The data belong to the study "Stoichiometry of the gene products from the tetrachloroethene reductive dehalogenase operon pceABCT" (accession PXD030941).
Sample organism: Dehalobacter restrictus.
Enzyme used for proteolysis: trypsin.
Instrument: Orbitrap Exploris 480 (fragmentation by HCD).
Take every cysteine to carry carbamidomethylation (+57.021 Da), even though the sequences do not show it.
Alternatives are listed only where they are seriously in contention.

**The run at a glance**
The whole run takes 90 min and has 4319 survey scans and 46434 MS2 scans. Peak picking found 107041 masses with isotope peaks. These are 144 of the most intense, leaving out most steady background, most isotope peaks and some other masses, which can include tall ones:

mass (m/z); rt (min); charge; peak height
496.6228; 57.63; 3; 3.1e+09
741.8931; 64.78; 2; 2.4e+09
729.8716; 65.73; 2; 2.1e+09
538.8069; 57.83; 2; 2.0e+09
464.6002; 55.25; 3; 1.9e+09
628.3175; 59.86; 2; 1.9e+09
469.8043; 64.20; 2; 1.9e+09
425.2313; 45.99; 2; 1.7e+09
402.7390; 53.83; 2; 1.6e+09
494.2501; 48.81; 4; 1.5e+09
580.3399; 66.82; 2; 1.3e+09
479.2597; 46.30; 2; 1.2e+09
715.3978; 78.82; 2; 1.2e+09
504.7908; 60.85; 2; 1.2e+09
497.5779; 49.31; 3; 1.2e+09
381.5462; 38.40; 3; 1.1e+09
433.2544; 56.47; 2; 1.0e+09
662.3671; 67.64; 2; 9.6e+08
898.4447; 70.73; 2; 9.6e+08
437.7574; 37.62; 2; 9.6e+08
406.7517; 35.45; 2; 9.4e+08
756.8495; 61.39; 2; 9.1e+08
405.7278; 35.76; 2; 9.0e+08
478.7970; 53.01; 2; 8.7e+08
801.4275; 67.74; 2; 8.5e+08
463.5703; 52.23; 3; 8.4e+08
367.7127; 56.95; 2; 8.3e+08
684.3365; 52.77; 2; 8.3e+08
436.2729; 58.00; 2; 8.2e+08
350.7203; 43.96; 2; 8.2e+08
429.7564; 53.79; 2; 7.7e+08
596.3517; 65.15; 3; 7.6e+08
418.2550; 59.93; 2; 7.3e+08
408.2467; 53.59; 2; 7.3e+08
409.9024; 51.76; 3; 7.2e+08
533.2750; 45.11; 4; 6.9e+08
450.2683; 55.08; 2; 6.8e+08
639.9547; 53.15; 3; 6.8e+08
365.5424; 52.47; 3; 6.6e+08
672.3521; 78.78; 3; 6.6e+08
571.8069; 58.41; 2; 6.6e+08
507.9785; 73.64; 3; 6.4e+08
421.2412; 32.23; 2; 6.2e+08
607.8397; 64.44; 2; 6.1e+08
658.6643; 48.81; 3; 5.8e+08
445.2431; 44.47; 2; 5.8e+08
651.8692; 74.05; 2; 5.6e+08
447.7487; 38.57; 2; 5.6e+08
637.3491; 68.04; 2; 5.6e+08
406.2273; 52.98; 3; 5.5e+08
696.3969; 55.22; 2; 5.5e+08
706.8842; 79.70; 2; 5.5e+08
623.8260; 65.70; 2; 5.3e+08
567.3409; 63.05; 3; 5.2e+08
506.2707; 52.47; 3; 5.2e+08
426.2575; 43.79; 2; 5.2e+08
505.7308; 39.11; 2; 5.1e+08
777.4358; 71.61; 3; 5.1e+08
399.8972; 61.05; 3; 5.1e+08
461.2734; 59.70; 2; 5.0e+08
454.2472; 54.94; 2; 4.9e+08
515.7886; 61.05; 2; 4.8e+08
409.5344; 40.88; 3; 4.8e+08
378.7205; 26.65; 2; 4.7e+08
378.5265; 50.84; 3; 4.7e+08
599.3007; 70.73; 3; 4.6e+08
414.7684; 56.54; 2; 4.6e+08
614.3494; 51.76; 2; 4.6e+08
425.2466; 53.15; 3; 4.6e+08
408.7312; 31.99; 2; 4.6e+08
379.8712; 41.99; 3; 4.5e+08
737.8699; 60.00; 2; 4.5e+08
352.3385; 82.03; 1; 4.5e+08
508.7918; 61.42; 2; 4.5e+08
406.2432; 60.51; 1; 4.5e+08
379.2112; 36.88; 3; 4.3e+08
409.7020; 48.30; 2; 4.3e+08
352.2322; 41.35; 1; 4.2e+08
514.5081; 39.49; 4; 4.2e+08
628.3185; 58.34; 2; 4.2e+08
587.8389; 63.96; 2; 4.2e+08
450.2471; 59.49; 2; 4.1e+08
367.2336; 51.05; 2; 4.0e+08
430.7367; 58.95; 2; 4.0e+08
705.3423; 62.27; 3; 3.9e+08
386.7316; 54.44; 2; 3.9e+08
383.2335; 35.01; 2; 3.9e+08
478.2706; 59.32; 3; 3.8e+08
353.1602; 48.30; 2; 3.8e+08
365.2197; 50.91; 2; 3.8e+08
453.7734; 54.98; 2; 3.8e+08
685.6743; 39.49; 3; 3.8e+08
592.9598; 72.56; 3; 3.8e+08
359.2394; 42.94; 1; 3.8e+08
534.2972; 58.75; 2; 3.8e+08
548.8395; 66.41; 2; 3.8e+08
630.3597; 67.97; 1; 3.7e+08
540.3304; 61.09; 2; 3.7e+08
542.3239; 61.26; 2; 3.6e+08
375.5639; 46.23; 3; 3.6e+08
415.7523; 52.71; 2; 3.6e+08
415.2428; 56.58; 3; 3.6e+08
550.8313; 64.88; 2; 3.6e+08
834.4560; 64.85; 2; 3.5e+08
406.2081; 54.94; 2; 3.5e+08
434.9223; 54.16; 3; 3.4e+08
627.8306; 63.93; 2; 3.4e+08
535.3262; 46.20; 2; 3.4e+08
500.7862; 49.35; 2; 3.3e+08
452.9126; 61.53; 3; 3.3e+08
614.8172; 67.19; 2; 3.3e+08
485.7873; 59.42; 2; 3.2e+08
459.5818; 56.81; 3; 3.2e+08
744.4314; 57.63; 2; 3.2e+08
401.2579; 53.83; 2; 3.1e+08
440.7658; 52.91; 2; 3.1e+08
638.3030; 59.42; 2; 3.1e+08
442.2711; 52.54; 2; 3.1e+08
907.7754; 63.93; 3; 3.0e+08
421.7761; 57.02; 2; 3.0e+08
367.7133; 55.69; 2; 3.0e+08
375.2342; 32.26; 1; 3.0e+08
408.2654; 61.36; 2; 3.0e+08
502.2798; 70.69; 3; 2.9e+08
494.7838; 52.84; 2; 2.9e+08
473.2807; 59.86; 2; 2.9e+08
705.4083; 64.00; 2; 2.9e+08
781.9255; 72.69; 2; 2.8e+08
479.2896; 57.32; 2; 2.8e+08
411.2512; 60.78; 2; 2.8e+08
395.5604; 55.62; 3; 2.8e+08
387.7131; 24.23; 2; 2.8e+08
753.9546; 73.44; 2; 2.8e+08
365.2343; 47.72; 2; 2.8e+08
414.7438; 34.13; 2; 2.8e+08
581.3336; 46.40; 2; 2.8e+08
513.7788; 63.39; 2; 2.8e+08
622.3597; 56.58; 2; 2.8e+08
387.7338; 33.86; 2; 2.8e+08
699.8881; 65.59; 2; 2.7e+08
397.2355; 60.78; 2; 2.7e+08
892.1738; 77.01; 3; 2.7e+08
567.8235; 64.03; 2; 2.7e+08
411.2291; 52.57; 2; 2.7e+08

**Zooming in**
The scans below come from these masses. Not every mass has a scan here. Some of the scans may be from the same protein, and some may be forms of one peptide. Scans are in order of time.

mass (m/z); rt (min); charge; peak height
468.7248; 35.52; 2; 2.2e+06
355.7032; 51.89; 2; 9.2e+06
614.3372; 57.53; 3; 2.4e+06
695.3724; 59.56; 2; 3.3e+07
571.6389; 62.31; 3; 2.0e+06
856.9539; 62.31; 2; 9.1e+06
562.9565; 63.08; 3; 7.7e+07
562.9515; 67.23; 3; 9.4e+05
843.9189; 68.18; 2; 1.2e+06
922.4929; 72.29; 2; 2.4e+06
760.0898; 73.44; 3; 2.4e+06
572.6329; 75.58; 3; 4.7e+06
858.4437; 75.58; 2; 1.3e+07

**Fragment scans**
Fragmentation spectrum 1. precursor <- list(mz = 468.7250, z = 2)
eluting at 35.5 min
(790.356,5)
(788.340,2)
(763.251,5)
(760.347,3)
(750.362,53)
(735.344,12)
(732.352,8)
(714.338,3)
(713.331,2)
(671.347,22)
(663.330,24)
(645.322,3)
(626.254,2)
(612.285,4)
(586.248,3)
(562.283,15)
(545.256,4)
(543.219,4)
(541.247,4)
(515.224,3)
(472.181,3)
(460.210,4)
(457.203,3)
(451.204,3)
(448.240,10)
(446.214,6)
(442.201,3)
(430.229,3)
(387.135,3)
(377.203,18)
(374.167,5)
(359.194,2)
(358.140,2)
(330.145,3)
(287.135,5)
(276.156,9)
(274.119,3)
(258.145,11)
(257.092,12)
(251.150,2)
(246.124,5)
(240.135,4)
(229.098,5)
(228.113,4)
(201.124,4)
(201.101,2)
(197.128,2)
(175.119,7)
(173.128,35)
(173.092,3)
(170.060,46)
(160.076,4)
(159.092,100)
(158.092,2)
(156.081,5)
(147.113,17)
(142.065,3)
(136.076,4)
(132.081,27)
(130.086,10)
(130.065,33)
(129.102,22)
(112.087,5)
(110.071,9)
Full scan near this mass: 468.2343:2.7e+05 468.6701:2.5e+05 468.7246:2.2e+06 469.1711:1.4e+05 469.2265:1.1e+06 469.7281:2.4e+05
Likeliest peptide: WSTNATEK
Conf.: high
Competing matches: none
What each peak is: y1 147.11, y2 276.16, y3 377.20, y4 448.24, y5 562.28, y6 663.33, y7 750.36, b2 274.12, y1-H2O 129.10, y1-NH3 130.09, y2-H2O 258.15, y3-H2O 359.19, y4-H2O 430.23, y5-NH3 545.26, y6-H2O 645.32, y7-H2O 732.35, b4-NH3 472.18, b5-NH3 543.22, a2 246.12, precursor-NH3²⁺ 460.21, AT internal 173.09, TNA internal 287.14, STNA internal 374.17, immonium W 159.09

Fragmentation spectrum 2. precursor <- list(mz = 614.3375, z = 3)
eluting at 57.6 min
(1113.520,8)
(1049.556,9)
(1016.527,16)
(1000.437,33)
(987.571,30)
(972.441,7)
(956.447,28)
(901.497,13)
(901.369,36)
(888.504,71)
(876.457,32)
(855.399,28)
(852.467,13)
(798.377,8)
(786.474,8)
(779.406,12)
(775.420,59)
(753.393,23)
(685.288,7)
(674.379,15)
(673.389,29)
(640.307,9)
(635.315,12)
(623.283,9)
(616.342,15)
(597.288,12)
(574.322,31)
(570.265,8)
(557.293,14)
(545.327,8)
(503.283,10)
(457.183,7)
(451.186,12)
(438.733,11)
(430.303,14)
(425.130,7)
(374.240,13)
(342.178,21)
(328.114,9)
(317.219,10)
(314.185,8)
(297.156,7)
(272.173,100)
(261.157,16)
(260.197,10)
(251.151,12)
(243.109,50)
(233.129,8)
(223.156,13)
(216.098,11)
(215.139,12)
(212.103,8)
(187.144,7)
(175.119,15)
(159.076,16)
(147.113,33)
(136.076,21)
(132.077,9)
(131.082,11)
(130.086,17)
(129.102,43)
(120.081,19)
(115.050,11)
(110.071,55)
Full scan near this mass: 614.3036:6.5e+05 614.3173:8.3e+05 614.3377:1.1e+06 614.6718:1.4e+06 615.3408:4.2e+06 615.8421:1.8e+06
Likeliest peptide: KYYANIVLPYGGQVQK
Conf.: high
Competing matches: none
What each peak is: y1 147.11, y3 374.24, y6 616.34, y7 779.41, y8 876.46, y8²⁺ 438.73, y14²⁺ 775.42, b5 640.31, b6 753.39, b7 852.47, y1-H2O 129.10, y1-NH3 130.09, b5-NH3 623.28, GGQ internal 243.11, GGQV internal 342.18, immonium Y 136.08
Apparently also in the isolation window: NPDDLVAELNK (2+, m/z 614.31): b2 212.10, y2 261.16, y4 503.28, y5 574.32, y6 673.39, y7 786.47, y8 901.50, y9 1016.53

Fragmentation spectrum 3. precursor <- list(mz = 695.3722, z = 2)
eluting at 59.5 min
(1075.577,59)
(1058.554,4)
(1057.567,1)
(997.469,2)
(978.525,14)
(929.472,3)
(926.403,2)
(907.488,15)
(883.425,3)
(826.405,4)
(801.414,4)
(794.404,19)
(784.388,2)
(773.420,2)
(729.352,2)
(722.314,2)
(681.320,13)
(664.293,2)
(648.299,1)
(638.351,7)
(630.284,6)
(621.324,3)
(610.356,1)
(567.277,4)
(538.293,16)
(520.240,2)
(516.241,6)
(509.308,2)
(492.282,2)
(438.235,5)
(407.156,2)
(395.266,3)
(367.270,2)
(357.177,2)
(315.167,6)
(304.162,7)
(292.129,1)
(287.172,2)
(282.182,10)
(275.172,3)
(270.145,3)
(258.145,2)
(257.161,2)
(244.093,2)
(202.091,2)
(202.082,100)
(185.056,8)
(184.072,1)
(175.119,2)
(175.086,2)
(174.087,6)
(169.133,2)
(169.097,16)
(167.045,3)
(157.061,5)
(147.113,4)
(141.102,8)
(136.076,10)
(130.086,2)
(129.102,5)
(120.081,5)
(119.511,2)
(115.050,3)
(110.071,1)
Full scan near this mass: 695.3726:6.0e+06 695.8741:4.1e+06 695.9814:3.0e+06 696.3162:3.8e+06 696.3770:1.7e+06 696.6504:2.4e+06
Likeliest peptide: SNIPAILNEYQK
Conf.: high
Competing matches: none
What each peak is: y1 147.11, y2 275.17, y3 438.24, y4 567.28, y5 681.32, y6 794.40, y7 907.49, y8 978.53, y9 1075.58, y9²⁺ 538.29, b2 202.08, b3 315.17, y1-H2O 129.10, y1-NH3 130.09, y2-H2O 257.16, y2-NH3 258.15, y5-NH3 664.29, y9-H2O 1057.57, y9-NH3 1058.55, b2-H2O 184.07, b2-NH3 185.06, a2 174.09, a3 287.17, PA-CO internal 141.10, PA internal 169.10, NE internal 244.09, IPA internal 282.18, YQ internal 292.13, LNE internal 357.18, IPAI internal 395.27, NEY internal 407.16, PAILN internal 509.31, LNEY internal 520.24, PAILNE internal 638.35, immonium Y 136.08

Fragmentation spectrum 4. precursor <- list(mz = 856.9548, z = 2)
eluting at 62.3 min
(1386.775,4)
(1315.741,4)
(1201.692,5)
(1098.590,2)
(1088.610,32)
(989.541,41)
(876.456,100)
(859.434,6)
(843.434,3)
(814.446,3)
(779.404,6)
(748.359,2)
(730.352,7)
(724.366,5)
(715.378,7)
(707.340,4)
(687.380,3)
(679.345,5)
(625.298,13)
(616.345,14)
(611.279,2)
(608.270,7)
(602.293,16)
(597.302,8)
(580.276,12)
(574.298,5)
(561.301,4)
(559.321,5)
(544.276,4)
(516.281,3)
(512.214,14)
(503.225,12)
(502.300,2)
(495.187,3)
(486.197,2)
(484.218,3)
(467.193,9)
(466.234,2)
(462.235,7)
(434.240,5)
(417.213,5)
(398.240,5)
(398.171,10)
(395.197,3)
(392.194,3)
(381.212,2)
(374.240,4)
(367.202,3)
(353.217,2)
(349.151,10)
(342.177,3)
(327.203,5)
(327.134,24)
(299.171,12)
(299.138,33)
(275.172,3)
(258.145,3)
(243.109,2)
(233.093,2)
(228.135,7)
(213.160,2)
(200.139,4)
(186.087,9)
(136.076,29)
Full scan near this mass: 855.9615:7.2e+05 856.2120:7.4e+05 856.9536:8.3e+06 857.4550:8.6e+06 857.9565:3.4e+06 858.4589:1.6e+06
Compared with scan 2, this peptide measures about 128.10 Da lighter. Shared peaks include that scan's y3, y6, y7 and y8. Shifted by that mass: scan 2's b5 to 512.21 (b4 here), b6 to 625.30 (b5 here), b7 to 724.37 (b6 here).
Likeliest peptide: YYANIVLPYGGQVQK
Conf.: high
Competing matches: none
What each peak is: y2 275.17, y3 374.24, y4 502.30, y5 559.32, y6 616.35, y7 779.40, y8 876.46, y9 989.54, y10 1088.61, y11 1201.69, y12 1315.74, y13 1386.78, b2 327.13, b3 398.17, b4 512.21, b5 625.30, b6 724.37, y2-NH3 258.15, y8-NH3 859.43, b4-NH3 495.19, b5-NH3 608.27, b6-NH3 707.34, a2 299.14, a4 484.22, a5 597.30, AN internal 186.09, NI-CO internal 200.14, IV internal 213.16, NI internal 228.14, GGQ internal 243.11, ANI internal 299.17, NIV internal 327.20, GGQV internal 342.18, YAN internal 349.15, ANIV internal 398.24, YANI internal 462.24, PYGGQ internal 503.23, PYGGQV internal 602.29, immonium Y 136.08

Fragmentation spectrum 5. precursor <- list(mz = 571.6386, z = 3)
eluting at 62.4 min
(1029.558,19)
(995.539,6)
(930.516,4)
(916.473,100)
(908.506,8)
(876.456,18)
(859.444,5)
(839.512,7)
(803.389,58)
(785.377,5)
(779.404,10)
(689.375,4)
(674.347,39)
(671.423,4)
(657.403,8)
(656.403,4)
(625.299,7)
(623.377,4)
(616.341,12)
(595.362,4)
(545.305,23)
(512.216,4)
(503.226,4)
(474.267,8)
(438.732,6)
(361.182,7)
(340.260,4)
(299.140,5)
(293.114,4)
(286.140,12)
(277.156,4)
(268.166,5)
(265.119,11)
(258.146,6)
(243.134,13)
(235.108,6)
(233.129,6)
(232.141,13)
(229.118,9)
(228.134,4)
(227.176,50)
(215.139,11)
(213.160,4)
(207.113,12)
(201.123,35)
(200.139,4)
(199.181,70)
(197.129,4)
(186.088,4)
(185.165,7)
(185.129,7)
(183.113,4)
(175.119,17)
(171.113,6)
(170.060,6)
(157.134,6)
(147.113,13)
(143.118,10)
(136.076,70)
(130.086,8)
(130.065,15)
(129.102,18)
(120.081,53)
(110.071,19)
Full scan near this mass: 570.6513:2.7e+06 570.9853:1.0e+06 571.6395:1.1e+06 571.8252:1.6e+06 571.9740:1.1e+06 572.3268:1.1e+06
Same neutral mass as scan 4, at another charge and at about the same time. The peaks in common include that scan's b4, b5, y6, y7 and y8.
Likeliest peptide: YYANIVLPYGGQVQK
Conf.: fairly high
Competing matches: none
What each peak is: y1 147.11, y6 616.34, y7 779.40, y8 876.46, y8²⁺ 438.73, b4 512.22, b5 625.30, y1-H2O 129.10, y1-NH3 130.09, y2-NH3 258.15, a2 299.14, immonium Y 136.08
Apparently also in the isolation window: ILLEEALEGR (2+, m/z 571.83): y1 175.12, b2 227.18, y2 232.14, b3 340.26, y3 361.18, y4 474.27, y5 545.31, y6 674.35, y7 803.39, y8 916.47, y9 1029.56

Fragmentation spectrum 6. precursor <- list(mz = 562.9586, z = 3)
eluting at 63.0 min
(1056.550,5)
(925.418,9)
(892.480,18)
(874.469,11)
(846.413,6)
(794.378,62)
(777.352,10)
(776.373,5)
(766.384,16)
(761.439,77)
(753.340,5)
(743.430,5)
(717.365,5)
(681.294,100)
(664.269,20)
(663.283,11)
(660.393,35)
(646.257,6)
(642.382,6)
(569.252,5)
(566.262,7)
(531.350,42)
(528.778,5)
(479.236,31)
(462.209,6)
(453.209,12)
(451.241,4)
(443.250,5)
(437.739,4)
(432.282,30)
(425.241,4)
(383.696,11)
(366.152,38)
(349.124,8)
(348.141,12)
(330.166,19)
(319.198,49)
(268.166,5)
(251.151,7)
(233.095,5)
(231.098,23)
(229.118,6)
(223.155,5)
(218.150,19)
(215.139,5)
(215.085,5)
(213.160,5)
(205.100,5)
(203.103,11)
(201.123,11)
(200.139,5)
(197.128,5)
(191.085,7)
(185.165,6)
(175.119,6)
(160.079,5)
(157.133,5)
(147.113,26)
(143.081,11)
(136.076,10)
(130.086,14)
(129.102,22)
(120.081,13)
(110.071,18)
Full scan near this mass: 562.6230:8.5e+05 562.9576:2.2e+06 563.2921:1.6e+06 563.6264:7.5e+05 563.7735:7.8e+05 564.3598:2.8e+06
Likeliest peptide: NNHISDIMTEVITAK picked at isotope +1
Conf.: high
Competing matches: none
What each peak is: y1 147.11, y2 218.15, y3 319.20, y4 432.28, y5 531.35, y6 660.39, y7 761.44, y8 892.48, b3 366.15, b4 479.24, b5 566.26, b6 681.29, b7 794.38, b8 925.42, y1-H2O 129.10, y1-NH3 130.09, y2-H2O 200.14, y2-NH3 201.12, y6-H2O 642.38, y7-H2O 743.43, y8-H2O 874.47, y8-H2O²⁺ 437.74, b3-H2O 348.14, b3-NH3 349.12, b4-NH3 462.21, b6-H2O 663.28, b6-NH3 664.27, b7-H2O 776.37, b7-NH3 777.35, b10-H2O²⁺ 569.25, a4 451.24, a7 766.38, VI-CO internal 185.17, IT-H2O internal 197.13, TE-CO internal 203.10, MT-CO internal 205.10, VI internal 213.16, MT-H2O internal 215.09, IT internal 215.14, HI-CO internal 223.16, DI internal 229.12, TE internal 231.10, MT internal 233.10, HI internal 251.15, TEV internal 330.17, TEVI internal 443.25, HISD internal 453.21, immonium H 110.07

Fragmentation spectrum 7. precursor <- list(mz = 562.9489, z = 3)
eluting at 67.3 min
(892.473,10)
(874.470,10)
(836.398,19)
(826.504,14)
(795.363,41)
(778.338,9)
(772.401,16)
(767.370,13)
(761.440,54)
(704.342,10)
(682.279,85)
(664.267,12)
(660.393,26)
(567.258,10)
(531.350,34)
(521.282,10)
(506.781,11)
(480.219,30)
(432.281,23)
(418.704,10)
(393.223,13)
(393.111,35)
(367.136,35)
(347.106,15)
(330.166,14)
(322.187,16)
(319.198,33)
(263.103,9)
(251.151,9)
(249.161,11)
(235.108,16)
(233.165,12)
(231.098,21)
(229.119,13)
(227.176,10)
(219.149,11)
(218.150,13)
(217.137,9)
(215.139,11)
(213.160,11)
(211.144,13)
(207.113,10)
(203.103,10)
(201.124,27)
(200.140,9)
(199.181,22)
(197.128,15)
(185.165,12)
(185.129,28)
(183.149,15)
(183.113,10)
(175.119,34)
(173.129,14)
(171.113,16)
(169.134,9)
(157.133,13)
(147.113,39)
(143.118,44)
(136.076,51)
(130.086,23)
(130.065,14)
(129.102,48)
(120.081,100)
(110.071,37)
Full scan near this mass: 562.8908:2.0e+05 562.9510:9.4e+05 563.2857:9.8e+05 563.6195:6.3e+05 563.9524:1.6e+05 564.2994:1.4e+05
Likeliest peptide: NN(+0.98)HISDIMTEVITAK
Conf.: low
Competing matches: N(+0.98)NHISDIMTEVITAK [low]
What each peak is (best match): y1 147.11, y2 218.15, y3 319.20, y4 432.28, y5 531.35, y6 660.39, y7 761.44, y8 892.47, b3 367.14, b4 480.22, b5 567.26, b6 682.28, b7 795.36, y1-H2O 129.10, y1-NH3 130.09, y2-H2O 200.14, y2-NH3 201.12, y6-NH3²⁺ 322.19, y8-H2O 874.47, b6-H2O 664.27, b7-NH3 778.34, a7 767.37, VI-CO internal 185.17, IT-H2O internal 197.13, TE-CO internal 203.10, VI internal 213.16, IT internal 215.14, DI internal 229.12, TE internal 231.10, HI internal 251.15, TEV internal 330.17, immonium H 110.07

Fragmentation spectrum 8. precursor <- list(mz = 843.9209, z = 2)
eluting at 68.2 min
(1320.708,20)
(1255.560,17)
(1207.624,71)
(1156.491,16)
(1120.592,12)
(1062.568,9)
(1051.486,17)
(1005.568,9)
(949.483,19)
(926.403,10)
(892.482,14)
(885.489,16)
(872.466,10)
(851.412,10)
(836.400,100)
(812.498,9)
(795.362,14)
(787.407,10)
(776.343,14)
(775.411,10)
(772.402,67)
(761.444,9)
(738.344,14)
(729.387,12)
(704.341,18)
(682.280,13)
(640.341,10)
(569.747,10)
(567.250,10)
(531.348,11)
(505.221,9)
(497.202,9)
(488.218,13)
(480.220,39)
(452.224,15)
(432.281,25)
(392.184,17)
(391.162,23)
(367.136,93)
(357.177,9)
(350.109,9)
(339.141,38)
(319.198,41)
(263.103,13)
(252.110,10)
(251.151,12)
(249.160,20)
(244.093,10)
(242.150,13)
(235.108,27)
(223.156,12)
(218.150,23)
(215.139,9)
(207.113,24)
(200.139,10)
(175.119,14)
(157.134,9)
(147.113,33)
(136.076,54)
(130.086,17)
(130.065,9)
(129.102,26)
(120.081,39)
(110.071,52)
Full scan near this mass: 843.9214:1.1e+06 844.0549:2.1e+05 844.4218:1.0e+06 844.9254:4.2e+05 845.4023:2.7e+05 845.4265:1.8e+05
Likeliest peptide: N(+0.98)NHISDIMTEVITAK
Conf.: low
Competing matches: NN(+0.98)HISDIMTEVITAK [low]
What each peak is (best match): y1 147.11, y2 218.15, y3 319.20, y4 432.28, y5 531.35, y7 761.44, y8 892.48, y9 1005.57, y10 1120.59, y11 1207.62, y12 1320.71, y13²⁺ 729.39, b3 367.14, b4 480.22, b5 567.25, b6 682.28, b7 795.36, b8 926.40, b10 1156.49, b11 1255.56, y1-H2O 129.10, y1-NH3 130.09, y2-H2O 200.14, b3-NH3 350.11, b9-H2O²⁺ 505.22, b10-H2O²⁺ 569.75, a3 339.14, a4 452.22, IT internal 215.14, HI-CO internal 223.16, HI internal 251.15, NH internal 252.11, immonium H 110.07

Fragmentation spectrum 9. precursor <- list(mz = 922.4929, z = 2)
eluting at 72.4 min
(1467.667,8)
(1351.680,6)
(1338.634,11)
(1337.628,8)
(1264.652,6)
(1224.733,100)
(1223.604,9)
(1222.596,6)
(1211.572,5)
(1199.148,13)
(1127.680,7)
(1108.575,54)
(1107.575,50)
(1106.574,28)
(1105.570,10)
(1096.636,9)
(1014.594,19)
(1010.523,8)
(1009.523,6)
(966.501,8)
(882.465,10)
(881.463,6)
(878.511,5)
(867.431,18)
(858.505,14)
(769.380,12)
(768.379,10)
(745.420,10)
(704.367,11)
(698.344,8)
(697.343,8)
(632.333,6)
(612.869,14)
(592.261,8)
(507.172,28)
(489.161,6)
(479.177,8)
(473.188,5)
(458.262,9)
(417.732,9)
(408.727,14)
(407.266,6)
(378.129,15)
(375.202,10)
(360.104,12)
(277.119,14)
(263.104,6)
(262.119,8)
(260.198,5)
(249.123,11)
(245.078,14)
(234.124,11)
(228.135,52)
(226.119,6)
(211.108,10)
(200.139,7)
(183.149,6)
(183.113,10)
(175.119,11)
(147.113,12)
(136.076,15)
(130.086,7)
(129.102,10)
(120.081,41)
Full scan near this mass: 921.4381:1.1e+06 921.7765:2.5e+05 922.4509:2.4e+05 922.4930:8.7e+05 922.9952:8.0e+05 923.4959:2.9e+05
Likeliest peptide: FDDELPLGVILEEARK
Conf.: high
Competing matches: none
What each peak is: y1 147.11, y5 632.33, y6 745.42, y7 858.51, y9 1014.59, y10 1127.68, y11 1224.73, y11²⁺ 612.87, b2 263.10, b3 378.13, b4 507.17, y1-H2O 129.10, y1-NH3 130.09, b4-H2O 489.16, a4 479.18, DDE internal 360.10, DDEL internal 473.19, immonium F 120.08

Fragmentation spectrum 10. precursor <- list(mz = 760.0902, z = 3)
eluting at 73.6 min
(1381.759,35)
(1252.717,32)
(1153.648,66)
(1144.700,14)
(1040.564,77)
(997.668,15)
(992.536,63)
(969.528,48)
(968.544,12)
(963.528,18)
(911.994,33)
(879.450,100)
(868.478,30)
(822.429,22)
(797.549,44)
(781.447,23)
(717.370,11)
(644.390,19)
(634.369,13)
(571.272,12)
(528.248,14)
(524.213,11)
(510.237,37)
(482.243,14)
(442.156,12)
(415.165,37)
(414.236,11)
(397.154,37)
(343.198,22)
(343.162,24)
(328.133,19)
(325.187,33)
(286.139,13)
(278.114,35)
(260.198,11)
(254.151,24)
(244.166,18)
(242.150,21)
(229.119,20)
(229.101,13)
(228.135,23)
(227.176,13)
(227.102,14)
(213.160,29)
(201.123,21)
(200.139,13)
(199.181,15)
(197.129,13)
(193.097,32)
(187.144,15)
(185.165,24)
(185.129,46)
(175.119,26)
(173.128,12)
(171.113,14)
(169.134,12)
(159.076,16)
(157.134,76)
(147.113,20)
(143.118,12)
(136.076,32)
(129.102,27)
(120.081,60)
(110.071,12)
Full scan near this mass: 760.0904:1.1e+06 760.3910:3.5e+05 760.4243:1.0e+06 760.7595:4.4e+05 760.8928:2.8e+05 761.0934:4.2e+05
Likeliest peptide: ALGTLGGLDVEVIATSHGLIWR
Conf.: high
Competing matches: none
What each peak is: y1 175.12, y5 644.39, y6 781.45, y7 868.48, y8 969.53, y9 1040.56, y10 1153.65, y11 1252.72, y12 1381.76, y17²⁺ 911.99, y18²⁺ 968.54, b2 185.13, b3 242.15, b4 343.20, b4-H2O 325.19, a2 157.13, LGG internal 228.14, GLD internal 286.14, GGLD internal 343.16, immonium H 110.07

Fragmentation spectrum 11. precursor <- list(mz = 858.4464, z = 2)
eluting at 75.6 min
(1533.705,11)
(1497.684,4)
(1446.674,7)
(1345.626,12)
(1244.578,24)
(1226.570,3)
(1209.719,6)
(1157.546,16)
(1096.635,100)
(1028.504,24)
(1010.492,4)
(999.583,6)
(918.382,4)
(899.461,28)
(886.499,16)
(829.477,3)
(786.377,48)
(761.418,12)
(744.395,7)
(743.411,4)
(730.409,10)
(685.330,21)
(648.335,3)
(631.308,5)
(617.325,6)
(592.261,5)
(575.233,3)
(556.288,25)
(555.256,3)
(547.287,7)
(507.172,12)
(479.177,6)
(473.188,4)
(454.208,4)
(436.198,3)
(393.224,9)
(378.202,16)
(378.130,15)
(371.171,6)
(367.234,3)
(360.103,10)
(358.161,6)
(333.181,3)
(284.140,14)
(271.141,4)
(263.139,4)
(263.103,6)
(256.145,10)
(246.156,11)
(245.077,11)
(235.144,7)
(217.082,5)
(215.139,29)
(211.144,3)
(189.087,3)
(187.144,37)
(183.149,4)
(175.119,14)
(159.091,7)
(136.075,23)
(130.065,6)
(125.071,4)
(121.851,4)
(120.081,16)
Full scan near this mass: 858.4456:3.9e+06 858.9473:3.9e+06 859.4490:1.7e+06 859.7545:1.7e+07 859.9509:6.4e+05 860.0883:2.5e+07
Compared with scan 9, this peptide measures about 128.09 Da lighter. Recurring here: that scan's b2, b3 and b4. Moved by the same mass: that scan's y6 to 617.33 (y5 here), y7 to 730.41 (y6 here), y9 to 886.50 (y8 here), y10 to 999.58 (y9 here), y11 to 1096.64 (y10 here).
Likeliest peptide: FDDELPLGVILEEAR
Conf.: high
Competing matches: none
What each peak is: y1 175.12, y2 246.16, y5 617.33, y6 730.41, y7 829.48, y8 886.50, y9 999.58, y10 1096.64, y11 1209.72, b2 263.10, b3 378.13, b4 507.17, a4 479.18, DEL internal 358.16, DDE internal 360.10, PLGV internal 367.23, DDEL internal 473.19, immonium F 120.08

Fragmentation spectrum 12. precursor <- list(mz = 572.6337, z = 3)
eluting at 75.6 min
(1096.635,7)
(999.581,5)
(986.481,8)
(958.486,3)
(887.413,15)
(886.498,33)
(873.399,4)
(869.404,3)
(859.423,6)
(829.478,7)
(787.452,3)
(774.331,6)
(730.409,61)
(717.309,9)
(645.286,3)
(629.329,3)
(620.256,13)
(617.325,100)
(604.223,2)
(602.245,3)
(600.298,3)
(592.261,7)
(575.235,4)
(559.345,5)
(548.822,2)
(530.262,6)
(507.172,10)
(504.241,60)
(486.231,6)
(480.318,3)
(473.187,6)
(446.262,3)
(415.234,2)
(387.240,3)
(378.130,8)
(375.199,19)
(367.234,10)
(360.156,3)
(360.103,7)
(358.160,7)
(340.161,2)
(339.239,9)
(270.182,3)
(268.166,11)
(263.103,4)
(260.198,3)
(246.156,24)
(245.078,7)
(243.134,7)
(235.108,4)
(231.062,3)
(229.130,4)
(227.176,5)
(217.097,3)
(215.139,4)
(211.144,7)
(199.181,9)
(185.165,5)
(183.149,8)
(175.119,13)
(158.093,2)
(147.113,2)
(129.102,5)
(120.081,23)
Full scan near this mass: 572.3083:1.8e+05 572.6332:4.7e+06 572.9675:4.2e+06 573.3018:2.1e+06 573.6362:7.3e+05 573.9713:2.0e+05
The same neutral mass as scan 11, at another charge and at about the same time. The peaks in common include that scan's y1, y2, y5, y6, y7, y8, y9 and y10.
Likeliest peptide: FDDELPLGVILEEAR
Conf.: high
Competing matches: none
What each peak is: y1 175.12, y2 246.16, y3 375.20, y4 504.24, y5 617.33, y6 730.41, y7 829.48, y8 886.50, y9 999.58, y10 1096.64, y10²⁺ 548.82, b2 263.10, b3 378.13, b4 507.17, b5 620.26, b6 717.31, b8 887.41, b9 986.48, y1-NH3 158.09, y2-NH3 229.13, y4-H2O 486.23, y5-NH3 600.30, b5-H2O 602.25, b8-H2O 869.40, a2 235.11, a5 592.26, a8 859.42, a9 958.49, LP-CO internal 183.15, IL-CO internal 199.18, LP internal 211.14, EL-CO internal 215.14, IL internal 227.18, DD internal 231.06, EL internal 243.13, DE internal 245.08, PLG internal 268.17, LGV internal 270.18, DEL internal 358.16, DDE internal 360.10, PLGV internal 367.23, DDEL internal 473.19, PLGVI internal 480.32, immonium F 120.08

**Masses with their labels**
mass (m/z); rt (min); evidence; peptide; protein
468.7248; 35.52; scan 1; WSTNATEK; MBL fold metallo-hydrolase (A0A857DI53)
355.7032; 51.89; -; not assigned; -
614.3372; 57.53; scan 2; KYYANIVLPYGGQVQK; MBL fold metallo-hydrolase (A0A857DI53)
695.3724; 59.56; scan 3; SNIPAILNEYQK; MBL fold metallo-hydrolase (A0A857DI53)
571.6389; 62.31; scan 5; YYANIVLPYGGQVQK; MBL fold metallo-hydrolase (A0A857DI53)
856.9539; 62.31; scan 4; YYANIVLPYGGQVQK; MBL fold metallo-hydrolase (A0A857DI53)
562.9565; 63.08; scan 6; NNHISDIMTEVITAK picked at isotope +1; MBL fold metallo-hydrolase (A0A857DI53)
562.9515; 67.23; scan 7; NN(+0.98)HISDIMTEVITAK (site uncertain); MBL fold metallo-hydrolase (A0A857DI53)
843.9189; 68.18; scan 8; N(+0.98)NHISDIMTEVITAK (site uncertain); MBL fold metallo-hydrolase (A0A857DI53)
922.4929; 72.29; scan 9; FDDELPLGVILEEARK; MBL fold metallo-hydrolase (A0A857DI53)
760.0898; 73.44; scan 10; ALGTLGGLDVEVIATSHGLIWR; MBL fold metallo-hydrolase (A0A857DI53)
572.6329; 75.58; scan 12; FDDELPLGVILEEAR; MBL fold metallo-hydrolase (A0A857DI53)
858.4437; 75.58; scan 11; FDDELPLGVILEEAR; MBL fold metallo-hydrolase (A0A857DI53)

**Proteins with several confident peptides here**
- Scans 1, 2, 3, 4, 5, 6, 7, 8, 9, 10, 11 and 12: 8 peptides of MBL fold metallo-hydrolase (GQ588_04805, A0A857DI53). These scans cover residues 178-250 and 288-302 of its 390 residues.